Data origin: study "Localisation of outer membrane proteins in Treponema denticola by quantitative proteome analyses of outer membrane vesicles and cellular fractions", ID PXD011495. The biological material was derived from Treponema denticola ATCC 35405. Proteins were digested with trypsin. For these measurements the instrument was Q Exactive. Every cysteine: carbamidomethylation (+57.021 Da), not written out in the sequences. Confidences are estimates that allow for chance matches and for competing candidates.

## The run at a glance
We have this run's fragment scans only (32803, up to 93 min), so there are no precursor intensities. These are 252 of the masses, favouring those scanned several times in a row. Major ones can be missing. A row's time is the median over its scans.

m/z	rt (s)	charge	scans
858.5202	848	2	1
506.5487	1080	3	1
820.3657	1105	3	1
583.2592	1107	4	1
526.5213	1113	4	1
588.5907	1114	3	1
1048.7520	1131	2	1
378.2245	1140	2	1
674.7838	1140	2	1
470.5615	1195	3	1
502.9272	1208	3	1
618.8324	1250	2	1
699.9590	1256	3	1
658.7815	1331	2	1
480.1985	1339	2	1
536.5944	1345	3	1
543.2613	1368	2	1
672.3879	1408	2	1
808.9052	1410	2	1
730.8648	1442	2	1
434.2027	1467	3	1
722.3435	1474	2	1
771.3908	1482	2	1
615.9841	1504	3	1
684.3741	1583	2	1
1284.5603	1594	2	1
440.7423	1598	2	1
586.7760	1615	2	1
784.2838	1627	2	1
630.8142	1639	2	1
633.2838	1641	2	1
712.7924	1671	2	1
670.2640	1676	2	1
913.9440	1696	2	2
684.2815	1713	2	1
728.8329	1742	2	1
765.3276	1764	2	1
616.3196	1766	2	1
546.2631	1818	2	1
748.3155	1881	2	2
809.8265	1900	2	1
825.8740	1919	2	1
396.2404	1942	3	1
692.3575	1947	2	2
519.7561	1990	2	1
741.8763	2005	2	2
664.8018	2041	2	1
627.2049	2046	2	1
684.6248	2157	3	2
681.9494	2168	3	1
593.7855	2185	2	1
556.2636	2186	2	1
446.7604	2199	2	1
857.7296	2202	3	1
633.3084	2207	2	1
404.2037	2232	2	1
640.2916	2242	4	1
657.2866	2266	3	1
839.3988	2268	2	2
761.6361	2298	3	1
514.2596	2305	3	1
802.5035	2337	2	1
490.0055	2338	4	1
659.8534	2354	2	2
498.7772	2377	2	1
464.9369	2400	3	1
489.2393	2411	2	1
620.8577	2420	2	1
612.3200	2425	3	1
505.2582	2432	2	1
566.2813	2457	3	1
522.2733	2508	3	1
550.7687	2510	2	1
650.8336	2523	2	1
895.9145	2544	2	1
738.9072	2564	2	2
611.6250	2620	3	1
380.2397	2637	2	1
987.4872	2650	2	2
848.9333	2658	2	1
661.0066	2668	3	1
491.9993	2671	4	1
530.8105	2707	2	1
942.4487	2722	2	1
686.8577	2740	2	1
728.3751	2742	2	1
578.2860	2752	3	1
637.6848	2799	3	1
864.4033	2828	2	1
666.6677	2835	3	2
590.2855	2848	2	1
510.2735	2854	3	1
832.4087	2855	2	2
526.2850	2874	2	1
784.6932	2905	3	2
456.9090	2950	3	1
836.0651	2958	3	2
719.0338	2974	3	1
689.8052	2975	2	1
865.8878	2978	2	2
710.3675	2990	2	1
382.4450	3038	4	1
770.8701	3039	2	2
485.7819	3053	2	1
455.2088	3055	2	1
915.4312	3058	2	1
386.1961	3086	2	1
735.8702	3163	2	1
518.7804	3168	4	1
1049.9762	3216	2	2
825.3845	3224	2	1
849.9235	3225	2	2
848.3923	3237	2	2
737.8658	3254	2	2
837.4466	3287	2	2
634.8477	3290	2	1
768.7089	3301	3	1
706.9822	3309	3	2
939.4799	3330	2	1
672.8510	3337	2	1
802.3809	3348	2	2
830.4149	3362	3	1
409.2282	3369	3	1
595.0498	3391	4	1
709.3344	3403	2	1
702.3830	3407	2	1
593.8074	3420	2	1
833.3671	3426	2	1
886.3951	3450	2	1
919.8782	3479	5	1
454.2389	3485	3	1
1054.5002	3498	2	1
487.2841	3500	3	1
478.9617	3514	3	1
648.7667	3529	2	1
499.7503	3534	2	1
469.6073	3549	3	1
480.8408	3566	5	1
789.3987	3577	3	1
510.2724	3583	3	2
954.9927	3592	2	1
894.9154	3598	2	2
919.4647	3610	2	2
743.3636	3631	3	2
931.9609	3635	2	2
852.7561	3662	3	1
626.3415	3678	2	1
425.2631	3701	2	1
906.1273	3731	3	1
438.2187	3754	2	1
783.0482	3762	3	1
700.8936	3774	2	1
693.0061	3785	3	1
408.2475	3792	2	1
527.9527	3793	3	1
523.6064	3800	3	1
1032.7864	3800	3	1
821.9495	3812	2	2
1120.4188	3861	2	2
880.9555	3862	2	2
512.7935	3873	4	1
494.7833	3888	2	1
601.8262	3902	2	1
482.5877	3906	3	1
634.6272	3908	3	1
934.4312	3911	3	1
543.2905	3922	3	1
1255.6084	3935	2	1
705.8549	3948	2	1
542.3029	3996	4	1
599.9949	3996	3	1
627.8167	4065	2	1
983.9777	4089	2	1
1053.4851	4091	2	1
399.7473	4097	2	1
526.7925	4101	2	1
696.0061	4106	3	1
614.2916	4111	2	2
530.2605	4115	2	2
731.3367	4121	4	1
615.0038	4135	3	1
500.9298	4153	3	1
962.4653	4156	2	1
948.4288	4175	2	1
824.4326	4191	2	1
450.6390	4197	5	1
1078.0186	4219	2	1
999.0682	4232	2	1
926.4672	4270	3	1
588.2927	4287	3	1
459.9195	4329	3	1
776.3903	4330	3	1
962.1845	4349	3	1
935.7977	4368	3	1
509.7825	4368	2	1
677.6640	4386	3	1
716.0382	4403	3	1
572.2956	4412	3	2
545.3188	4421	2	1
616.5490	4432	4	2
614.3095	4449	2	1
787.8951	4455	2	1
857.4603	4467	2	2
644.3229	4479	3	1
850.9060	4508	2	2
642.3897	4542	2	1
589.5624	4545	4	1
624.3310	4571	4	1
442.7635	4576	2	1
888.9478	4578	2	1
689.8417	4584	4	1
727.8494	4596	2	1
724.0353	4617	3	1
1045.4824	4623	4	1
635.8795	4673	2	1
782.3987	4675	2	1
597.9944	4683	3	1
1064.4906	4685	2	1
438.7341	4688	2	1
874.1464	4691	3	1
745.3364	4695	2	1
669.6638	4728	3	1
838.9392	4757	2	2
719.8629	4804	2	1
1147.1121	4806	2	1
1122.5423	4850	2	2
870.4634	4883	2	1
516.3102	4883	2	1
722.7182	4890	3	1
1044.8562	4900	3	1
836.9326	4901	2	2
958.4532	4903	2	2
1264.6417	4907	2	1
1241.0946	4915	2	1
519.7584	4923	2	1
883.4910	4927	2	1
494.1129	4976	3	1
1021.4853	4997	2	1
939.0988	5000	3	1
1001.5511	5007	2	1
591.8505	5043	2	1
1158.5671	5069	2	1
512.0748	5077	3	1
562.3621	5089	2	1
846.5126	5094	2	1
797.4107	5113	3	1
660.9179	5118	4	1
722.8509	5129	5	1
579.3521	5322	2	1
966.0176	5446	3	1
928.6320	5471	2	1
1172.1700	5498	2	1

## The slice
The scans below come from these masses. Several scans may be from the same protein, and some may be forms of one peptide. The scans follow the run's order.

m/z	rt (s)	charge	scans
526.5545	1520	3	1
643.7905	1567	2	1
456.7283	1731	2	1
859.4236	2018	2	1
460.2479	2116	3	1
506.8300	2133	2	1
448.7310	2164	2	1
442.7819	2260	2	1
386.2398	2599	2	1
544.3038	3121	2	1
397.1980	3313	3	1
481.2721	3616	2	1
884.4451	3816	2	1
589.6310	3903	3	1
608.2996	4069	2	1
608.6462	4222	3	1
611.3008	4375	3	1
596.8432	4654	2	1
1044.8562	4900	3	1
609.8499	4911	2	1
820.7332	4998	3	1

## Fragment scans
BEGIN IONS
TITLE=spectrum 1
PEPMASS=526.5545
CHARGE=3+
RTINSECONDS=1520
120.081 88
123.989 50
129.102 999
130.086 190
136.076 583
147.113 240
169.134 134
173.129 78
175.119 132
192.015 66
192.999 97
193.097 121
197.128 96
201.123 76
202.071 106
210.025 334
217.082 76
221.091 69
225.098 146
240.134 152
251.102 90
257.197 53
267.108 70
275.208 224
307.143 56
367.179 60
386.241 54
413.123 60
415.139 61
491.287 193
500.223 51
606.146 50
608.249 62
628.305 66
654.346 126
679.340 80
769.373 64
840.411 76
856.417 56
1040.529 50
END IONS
Candidate: no reliable match

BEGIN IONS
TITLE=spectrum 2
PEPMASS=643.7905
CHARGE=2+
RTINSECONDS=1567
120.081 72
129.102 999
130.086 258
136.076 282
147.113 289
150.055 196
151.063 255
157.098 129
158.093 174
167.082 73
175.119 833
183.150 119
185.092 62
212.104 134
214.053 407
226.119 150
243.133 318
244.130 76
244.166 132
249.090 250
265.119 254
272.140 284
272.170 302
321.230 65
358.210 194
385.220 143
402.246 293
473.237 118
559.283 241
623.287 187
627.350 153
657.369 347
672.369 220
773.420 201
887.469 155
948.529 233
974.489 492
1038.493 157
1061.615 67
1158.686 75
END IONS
Candidate: TM[+15.9949]SNTLTEAM[+15.9949]R, fairly confident, 90%
Fragment assignments:
mz,ion
158.093,y1-NH3+
175.119,y1+
185.092,b2-CH4SO+
249.090,b2+
559.283,y5-CH4SO+
623.287,y5+
672.369,y6-CH4SO+
773.420,y7-CH4SO+
974.489,y9-CH4SO+
1038.493,y9+

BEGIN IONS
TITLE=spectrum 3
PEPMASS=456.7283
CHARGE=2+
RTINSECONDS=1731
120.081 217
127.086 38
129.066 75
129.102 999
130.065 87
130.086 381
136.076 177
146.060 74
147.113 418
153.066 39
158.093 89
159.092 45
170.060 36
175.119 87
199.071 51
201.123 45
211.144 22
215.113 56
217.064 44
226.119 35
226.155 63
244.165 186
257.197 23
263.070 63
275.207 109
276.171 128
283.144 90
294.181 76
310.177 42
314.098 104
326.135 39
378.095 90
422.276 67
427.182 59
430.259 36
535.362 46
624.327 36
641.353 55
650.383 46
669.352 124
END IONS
Candidate: M[+15.9949]DDLFKK, confident, 99%
Fragment assignments:
mz,ion
120.081,immonium F
129.102,y1-H2O+
130.086,y1-NH3+
147.113,y1+
199.071,b2-CH4SO+
257.197,y2-H2O+
263.070,b2+
275.207,y2+
314.098,b3-CH4SO+
378.095,b3+
422.276,y3+
427.182,b4-CH4SO+
535.362,y4+
650.383,y5+

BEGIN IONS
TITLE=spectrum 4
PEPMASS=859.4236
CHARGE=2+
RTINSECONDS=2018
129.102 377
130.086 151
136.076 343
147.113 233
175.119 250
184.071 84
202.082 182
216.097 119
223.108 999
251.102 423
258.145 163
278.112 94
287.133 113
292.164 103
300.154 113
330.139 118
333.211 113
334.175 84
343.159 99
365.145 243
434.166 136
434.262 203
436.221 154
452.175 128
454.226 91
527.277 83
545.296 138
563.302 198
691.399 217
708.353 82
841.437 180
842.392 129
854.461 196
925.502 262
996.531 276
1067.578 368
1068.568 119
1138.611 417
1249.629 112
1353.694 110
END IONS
Candidate: SYNSQAAAAYKETSVK, confident, 99%
Fragment assignments:
mz,ion
129.102,y1-H2O+
130.086,y1-NH3+
136.076,immonium Y
147.113,y1+
184.071,NS-H2O internal
202.082,NS internal
216.097,SQ internal
223.108,a2+
251.102,b2+
258.145,KE internal
278.112,YN internal
287.133,SQA internal
292.164,YK internal
330.139,NSQ internal
333.211,y3+
365.145,b3+
434.166,b4-H2O+
434.262,y4+
452.175,b4+
545.296,y5-H2O+
563.302,y5+
691.399,y6+
854.461,y7+
925.502,y8+
996.531,y9+
1067.578,y10+
1138.611,y11+
1249.629,y12-NH3+
1353.694,y13+

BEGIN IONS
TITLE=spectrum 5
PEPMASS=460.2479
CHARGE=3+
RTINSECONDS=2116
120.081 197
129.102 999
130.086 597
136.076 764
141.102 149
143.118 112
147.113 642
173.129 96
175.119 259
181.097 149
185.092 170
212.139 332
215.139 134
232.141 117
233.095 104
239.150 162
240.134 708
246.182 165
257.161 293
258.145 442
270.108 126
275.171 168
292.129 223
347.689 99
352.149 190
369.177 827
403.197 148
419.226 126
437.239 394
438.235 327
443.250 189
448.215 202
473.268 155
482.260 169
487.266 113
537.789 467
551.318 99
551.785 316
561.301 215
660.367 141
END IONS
Candidate: none found

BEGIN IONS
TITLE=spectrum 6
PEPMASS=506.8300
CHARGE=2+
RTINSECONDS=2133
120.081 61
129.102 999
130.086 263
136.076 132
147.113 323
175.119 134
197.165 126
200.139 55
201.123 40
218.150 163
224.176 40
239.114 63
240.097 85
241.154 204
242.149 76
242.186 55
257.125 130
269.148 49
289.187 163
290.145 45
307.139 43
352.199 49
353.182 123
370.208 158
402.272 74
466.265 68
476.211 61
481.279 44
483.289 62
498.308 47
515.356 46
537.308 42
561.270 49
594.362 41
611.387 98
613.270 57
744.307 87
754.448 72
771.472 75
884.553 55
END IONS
Candidate: KIQQLIAAK, confident, 99%
Fragment assignments:
mz,ion
129.102,y1-H2O+
130.086,y1-NH3+
147.113,y1+
200.139,y2-H2O+
201.123,y2-NH3+
218.150,y2+
224.176,b2-H2O+
242.186,b2+
289.187,y3+
370.208,IQQ internal
402.272,y4+
481.279,b4-NH3+
483.289,IQQL internal
498.308,b4+
515.356,y5+
594.362,b5-NH3+
611.387,b5+
754.448,y7-NH3+
771.472,y7+
884.553,y8+

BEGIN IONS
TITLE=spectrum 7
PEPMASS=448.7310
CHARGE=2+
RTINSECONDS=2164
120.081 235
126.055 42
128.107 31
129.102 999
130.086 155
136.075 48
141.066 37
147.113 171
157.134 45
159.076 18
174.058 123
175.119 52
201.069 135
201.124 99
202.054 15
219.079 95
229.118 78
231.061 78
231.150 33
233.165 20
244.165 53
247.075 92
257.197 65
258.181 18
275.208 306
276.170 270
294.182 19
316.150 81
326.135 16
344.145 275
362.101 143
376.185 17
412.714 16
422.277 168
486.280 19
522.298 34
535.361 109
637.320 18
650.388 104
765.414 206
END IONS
Against scan 3, this peptide measures about 15.99 Da lighter. Recurring here: that scan's y1+, y2+, y3+, y4+ and y5+. Shifted by that mass: that scan's b2+ to 247.075, b3+ to 362.101.
Candidate: MDDLFKK, confident, 99%
Fragment assignments:
mz,ion
120.081,immonium F
129.102,y1-H2O+
130.086,y1-NH3+
147.113,y1+
219.079,a2+
247.075,b2+
257.197,y2-H2O+
258.181,y2-NH3+
275.208,y2+
344.145,DDL internal
362.101,b3+
376.185,DLF internal
422.277,y3+
535.361,y4+
650.388,y5+
765.414,y6+

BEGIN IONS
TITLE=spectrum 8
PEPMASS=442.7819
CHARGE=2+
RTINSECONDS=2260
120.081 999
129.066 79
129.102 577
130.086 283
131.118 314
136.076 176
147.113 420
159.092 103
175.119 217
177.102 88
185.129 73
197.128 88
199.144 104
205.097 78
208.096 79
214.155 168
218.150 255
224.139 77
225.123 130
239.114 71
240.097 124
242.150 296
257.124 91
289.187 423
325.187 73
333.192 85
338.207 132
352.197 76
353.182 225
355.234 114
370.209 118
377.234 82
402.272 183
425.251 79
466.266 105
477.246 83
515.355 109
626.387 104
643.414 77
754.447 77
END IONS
Compared with scan 6, this peptide measures about 128.10 Da lighter. The peaks in common include scan 6's y1+, y2+, y3+, y4+ and y5+. Moved by the same mass: that scan's b4+ to 370.209 (b3+ here).
Candidate: IQQLIAAK, confident, 99%
Fragment assignments:
mz,ion
129.102,y1-H2O+
130.086,y1-NH3+
147.113,y1+
185.129,IA internal
214.155,a2+
218.150,y2+
224.139,b2-H2O+
225.123,b2-NH3+
242.150,b2+
257.124,QQ internal
289.187,y3+
352.197,b3-H2O+
353.182,b3-NH3+
355.234,QLI internal
370.209,b3+
402.272,y4+
466.266,b4-NH3+
515.355,y5+
626.387,y6-NH3+
643.414,y6+
754.447,y7-NH3+

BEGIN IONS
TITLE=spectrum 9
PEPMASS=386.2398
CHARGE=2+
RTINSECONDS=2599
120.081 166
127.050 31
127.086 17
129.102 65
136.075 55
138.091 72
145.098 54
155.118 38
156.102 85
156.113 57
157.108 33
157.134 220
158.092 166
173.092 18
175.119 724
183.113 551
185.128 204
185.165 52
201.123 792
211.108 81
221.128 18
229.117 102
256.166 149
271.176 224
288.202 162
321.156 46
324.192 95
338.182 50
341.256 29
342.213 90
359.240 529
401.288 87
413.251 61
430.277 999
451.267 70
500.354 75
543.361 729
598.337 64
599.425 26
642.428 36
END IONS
Candidate: EVLAAIR, confident, 99%
Fragment assignments:
mz,ion
157.108,y1-H2O+
157.134,LA-CO internal
158.092,y1-NH3+
175.119,y1+
185.128,LA internal
201.123,a2+
211.108,b2-H2O+
229.117,b2+
256.166,LAA internal
271.176,y2-NH3+
288.202,y2+
324.192,b3-H2O+
342.213,y3-NH3+
359.240,y3+
413.251,y4-NH3+
430.277,y4+
543.361,y5+
642.428,y6+

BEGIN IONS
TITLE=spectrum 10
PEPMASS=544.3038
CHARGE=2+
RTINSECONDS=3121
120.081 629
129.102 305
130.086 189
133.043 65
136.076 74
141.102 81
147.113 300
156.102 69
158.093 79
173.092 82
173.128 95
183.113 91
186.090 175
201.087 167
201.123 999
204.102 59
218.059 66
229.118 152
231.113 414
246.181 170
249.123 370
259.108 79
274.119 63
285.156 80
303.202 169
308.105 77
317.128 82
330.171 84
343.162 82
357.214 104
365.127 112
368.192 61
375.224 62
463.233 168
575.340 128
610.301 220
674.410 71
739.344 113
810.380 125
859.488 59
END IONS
Candidate: DINAVTVEVK, confident, 99%
Fragment assignments:
mz,ion
129.102,y1-H2O+
130.086,y1-NH3+
147.113,y1+
201.123,a2+
229.118,b2+
246.181,y2+
285.156,NAV internal
343.162,b3+
357.214,y3-H2O+
375.224,y3+
575.340,y5+
674.410,y6+
859.488,y8+

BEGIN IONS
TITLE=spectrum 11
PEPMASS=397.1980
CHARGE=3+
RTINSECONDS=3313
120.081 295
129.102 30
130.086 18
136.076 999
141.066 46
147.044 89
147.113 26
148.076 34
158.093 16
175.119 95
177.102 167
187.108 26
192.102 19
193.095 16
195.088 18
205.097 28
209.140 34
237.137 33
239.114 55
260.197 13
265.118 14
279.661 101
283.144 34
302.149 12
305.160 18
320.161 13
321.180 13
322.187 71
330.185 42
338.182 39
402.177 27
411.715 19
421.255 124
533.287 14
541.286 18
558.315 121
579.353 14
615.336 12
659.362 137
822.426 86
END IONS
Candidate: YGFYTHVFR, confident, 99%
Fragment assignments:
mz,ion
120.081,immonium F
136.076,immonium Y
158.093,y1-NH3+
175.119,y1+
177.102,GF-CO internal
193.095,a2+
205.097,GF internal
239.114,TH internal
265.118,YT internal
279.661,y4++
305.160,y2-NH3+
321.180,y5-H2O++
322.187,y2+
330.185,y5++
338.182,THV internal
402.177,YTH internal
411.715,y6++
421.255,y3+
541.286,y4-NH3+
558.315,y4+
659.362,y5+
822.426,y6+

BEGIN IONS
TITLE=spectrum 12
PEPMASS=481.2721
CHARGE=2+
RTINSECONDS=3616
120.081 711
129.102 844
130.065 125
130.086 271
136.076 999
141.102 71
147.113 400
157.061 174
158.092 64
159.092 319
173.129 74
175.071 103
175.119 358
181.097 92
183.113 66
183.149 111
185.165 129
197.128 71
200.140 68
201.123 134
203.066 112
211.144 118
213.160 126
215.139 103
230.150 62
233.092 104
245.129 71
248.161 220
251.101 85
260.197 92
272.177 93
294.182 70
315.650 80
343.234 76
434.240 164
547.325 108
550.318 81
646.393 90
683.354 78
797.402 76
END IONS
Candidate: SDIVLWTK, confident, 98%
Fragment assignments:
mz,ion
129.102,y1-H2O+
130.086,y1-NH3+
147.113,y1+
159.092,immonium W
175.071,a2+
203.066,b2+
230.150,y2-H2O+
248.161,y2+
434.240,y3+
547.325,y4+
646.393,y5+

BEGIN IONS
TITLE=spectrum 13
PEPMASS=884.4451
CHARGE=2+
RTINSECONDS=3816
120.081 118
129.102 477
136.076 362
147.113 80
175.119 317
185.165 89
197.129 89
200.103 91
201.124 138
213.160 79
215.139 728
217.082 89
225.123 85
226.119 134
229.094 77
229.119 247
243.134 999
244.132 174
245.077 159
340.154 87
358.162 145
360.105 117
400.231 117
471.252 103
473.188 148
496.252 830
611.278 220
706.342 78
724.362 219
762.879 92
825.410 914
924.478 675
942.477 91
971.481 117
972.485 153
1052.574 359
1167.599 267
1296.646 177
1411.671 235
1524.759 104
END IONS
Candidate: LEIDEDKVTLDSSFR at M+1, confident, 99%
Fragment assignments:
mz,ion
120.081,immonium F
175.119,y1+
201.124,VT internal
215.139,a2+
217.082,DE-CO internal
225.123,b2-H2O+
229.119,ID internal
243.134,b2+
245.077,DE internal
358.162,EID internal
360.105,DED internal
473.188,IDED internal
496.252,y4+
611.278,y5+
706.342,y12++
724.362,y6+
762.879,y13++
825.410,y7+
924.478,y8+
942.477,b8+
1052.574,y9+
1167.599,y10+
1296.646,y11+
1411.671,y12+
1524.759,y13+

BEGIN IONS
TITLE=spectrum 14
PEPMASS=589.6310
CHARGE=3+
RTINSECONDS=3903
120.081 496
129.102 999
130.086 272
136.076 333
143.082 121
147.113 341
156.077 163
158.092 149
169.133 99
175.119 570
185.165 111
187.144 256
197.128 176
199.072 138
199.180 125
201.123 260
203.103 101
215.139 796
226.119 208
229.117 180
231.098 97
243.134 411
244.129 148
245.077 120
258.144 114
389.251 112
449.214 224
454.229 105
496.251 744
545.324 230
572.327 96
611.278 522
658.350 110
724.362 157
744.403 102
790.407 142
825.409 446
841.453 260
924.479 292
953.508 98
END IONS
Candidate: LEIDEDKVTLDSSFR, confident, 99%
Fragment assignments:
mz,ion
120.081,immonium F
158.092,y1-NH3+
175.119,y1+
201.123,VT internal
215.139,a2+
229.117,ID internal
243.134,b2+
244.129,DK internal
245.077,DE internal
454.229,y8-NH3++
496.251,y4+
611.278,y5+
724.362,y6+
825.409,y7+
924.479,y8+

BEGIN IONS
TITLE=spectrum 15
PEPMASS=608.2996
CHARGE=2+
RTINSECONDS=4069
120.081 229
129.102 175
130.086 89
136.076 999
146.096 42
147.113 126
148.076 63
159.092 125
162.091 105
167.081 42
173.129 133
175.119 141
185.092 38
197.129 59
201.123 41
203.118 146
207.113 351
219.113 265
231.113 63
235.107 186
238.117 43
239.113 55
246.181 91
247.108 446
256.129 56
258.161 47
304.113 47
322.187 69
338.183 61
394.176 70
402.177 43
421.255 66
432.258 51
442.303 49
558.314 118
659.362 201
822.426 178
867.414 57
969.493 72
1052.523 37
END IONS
Compared with scan 11, this peptide measures about 26.01 Da heavier. The peaks in common include scan 11's y1+, y2+, y3+, y4+, y5+ and y6+.
Candidate: [+26.0157]-YGFYTHVFR, leaning, 80% or another sequence or form, doubtful, 20%
Fragment assignments:
mz,ion
120.081,immonium F
136.076,immonium Y
162.091,a1+
175.119,y1+
219.113,a2+
239.113,TH internal
247.108,b2+
322.187,y2+
338.183,THV internal
394.176,b3+
402.177,YTH internal
421.255,y3+
558.314,y4+
659.362,y5+
822.426,y6+
969.493,y7+

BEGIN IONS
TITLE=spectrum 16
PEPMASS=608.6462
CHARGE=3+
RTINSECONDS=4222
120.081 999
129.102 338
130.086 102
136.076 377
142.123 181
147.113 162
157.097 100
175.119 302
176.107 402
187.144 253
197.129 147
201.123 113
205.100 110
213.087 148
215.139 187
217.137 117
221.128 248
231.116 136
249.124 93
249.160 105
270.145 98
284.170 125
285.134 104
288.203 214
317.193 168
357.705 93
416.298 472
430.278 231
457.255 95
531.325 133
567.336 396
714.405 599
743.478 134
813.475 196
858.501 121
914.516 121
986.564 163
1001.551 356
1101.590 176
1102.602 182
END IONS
Candidate: FTETMIDGADLVDIRK, confident, 99%
Fragment assignments:
mz,ion
120.081,immonium F
129.102,y1-H2O+
130.086,y1-NH3+
147.113,y1+
221.128,a2+
249.124,b2+
416.298,y3+
531.325,y4+
743.478,y6+
858.501,y7+
986.564,y9+
1101.590,y10+
1102.602,y10+ iso1

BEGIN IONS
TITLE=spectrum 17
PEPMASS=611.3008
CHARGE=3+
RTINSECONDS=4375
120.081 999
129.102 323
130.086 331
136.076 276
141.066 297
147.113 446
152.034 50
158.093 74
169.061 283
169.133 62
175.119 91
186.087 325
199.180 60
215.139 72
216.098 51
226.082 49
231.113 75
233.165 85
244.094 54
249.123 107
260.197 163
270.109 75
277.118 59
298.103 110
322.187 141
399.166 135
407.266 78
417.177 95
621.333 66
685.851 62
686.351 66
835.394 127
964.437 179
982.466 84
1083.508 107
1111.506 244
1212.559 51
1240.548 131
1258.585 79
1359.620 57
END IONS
Candidate: ANEFETVRDAYEFIK, fairly confident, 90%
Fragment assignments:
mz,ion
120.081,immonium F
129.102,y1-H2O+
130.086,y1-NH3+
136.076,immonium Y
147.113,y1+
158.093,a2+
169.061,b2-NH3+
186.087,b2+
216.098,NE-CO internal
226.082,NE-H2O internal
244.094,NE internal
249.123,EF-CO internal
260.197,y2+
277.118,EF internal
298.103,b3-NH3+
407.266,y3+
621.333,y10++
685.851,y11++
686.351,y11++ iso1

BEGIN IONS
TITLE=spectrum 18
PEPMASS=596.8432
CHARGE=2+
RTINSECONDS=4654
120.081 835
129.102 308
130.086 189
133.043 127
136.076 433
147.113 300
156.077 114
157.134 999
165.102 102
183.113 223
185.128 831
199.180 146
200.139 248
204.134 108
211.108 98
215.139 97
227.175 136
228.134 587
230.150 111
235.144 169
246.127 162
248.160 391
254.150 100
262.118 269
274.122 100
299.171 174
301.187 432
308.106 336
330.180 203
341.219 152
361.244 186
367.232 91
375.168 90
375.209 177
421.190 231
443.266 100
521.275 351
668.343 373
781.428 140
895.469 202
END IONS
Candidate: LALNLFCITK, confident, 99%
Fragment assignments:
mz,ion
120.081,immonium F
129.102,y1-H2O+
130.086,y1-NH3+
133.043,immonium C(cam)
147.113,y1+
157.134,a2+
185.128,b2+
200.139,LN-CO internal
215.139,IT internal
228.134,LN internal
230.150,y2-H2O+
246.127,CI-CO internal
248.160,y2+
274.122,CI internal
299.171,ALN internal
308.106,FC internal
341.219,LNL internal
361.244,y3+
375.168,CIT internal
421.190,LFC internal
521.275,y4+
668.343,y5+
781.428,y6+
895.469,y7+

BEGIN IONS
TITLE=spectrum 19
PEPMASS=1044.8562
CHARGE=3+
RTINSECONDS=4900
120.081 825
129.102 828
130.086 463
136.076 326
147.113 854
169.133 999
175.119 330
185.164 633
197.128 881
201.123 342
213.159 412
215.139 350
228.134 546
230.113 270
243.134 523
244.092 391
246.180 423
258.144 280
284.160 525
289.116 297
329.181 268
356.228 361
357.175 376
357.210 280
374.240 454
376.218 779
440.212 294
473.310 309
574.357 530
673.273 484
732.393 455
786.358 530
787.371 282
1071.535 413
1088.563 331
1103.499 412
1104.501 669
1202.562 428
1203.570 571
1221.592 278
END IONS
Candidate: VITDGMNEMAAGVIEINNAVQEVNEITQK at M+2, tentative, 55% or another sequence or form, tentative, 45%
Fragment assignments:
mz,ion
129.102,y1-H2O+
130.086,y1-NH3+
147.113,y1+
185.164,a2+
213.159,b2+
228.134,AGV internal
258.144,y2-NH3+
357.175,EIN internal
376.218,y3+
732.393,y6+
1071.535,y9-NH3+
1088.563,y9+

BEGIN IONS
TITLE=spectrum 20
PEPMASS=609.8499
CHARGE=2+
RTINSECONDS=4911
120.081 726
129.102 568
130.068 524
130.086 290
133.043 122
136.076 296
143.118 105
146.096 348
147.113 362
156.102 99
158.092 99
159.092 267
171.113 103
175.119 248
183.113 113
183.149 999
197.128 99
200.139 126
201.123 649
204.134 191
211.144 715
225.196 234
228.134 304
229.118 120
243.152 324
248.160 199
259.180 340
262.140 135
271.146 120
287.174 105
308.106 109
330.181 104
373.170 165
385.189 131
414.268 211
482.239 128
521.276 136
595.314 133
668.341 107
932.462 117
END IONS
Compared with scan 18, the neutral mass is about 26.01 Da heavier. Shared peaks include that scan's y1+, y2+, y4+ and y5+. Shifted by that mass: scan 18's b2+ to 211.144.
Candidate: [+26.0157]-LALNLFCITK, fairly confident, 85% or another sequence or form, doubtful, 15%
Fragment assignments:
mz,ion
120.081,immonium F
129.102,y1-H2O+
130.086,y1-NH3+
133.043,immonium C(cam)
147.113,y1+
183.149,a2+
211.144,b2+
248.160,y2+
521.276,y4+
668.341,y5+

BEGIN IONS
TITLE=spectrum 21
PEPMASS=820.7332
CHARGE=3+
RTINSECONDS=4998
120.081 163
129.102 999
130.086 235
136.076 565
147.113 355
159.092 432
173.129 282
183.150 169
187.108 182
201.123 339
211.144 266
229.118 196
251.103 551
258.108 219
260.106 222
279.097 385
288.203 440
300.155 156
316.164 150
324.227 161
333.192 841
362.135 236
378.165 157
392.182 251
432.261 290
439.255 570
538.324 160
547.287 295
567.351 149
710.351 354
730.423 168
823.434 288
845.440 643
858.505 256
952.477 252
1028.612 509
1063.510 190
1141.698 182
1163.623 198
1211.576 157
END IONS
Candidate: DYKPLLDVSSMMQELYDVWK, confident, 99%
Fragment assignments:
mz,ion
129.102,y1-H2O+
130.086,y1-NH3+
136.076,immonium Y
147.113,y1+
159.092,immonium W
183.150,PL-CO internal
187.108,VS internal
201.123,LD-CO internal
211.144,PL internal
229.118,LD internal
251.103,a2+
258.108,QE internal
260.106,MQ internal
279.097,b2+
316.164,y2-NH3+
324.227,PLL internal
333.192,y2+
378.165,YDV internal
392.182,LYD internal
432.261,y3+
439.255,PLLD internal
538.324,PLLDV internal
547.287,y4+
710.351,y5+
823.434,y6+
845.440,b7+
952.477,y7+
1063.510,y8-NH3+
1211.576,y9+

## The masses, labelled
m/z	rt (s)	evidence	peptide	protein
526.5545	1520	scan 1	unknown	-
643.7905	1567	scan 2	TM[+15.9949]SNTLTEAM[+15.9949]R	Methyl-accepting chemotaxis protein (Q73KE8)
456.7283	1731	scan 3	M[+15.9949]DDLFKK	acpP
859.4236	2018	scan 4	SYNSQAAAAYKETSVK	fliS
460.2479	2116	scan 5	unknown	-
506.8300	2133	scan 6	KIQQLIAAK	acpP
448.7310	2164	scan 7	MDDLFKK	acpP
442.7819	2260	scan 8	IQQLIAAK	acpP
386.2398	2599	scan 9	EVLAAIR	Methyl-accepting chemotaxis protein (Q73KE8)
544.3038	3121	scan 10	DINAVTVEVK	Methyl-accepting chemotaxis protein (Q73KE8)
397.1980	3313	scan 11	YGFYTHVFR	-
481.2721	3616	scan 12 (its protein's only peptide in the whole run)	SDIVLWTK	Uncharacterized protein (Q73Q86) (rests on one peptide)
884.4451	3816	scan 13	LEIDEDKVTLDSSFR at M+1	acpP
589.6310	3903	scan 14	LEIDEDKVTLDSSFR	acpP
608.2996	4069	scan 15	[+26.0157]-YGFYTHVFR (uncertain)	-
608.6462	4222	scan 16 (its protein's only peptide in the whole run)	FTETMIDGADLVDIRK	cobT (rests on one peptide)
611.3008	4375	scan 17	ANEFETVRDAYEFIK	acpP
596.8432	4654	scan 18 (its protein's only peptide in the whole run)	LALNLFCITK	selD (rests on one peptide)
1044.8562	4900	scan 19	VITDGMNEMAAGVIEINNAVQEVNEITQK at M+2 (uncertain)	Methyl-accepting chemotaxis protein (Q73KE8), if the peptide is right
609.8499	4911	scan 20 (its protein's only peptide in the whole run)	[+26.0157]-LALNLFCITK	selD (rests on one peptide)
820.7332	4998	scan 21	DYKPLLDVSSMMQELYDVWK	fliS

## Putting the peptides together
- Scans 2, 9 and 10: 3 peptides of Methyl-accepting chemotaxis protein (TDE_2270, Q73KE8). These scans cover residues 594-604 and 612-628 of its 699 residues. Scan 19 may belong here too.
- Scans 3, 6, 7, 8, 13, 14 and 17: 5 peptides of Acyl carrier protein (acpP, Q73NX6). These scans cover residues 1-30 and 60-74 of its 78 residues.
- Scans 4 and 21: 2 peptides of Flagellar secretion chaperone FliS (fliS, Q73RG9). These scans cover residues 2-17 and 105-124 of its 146 residues.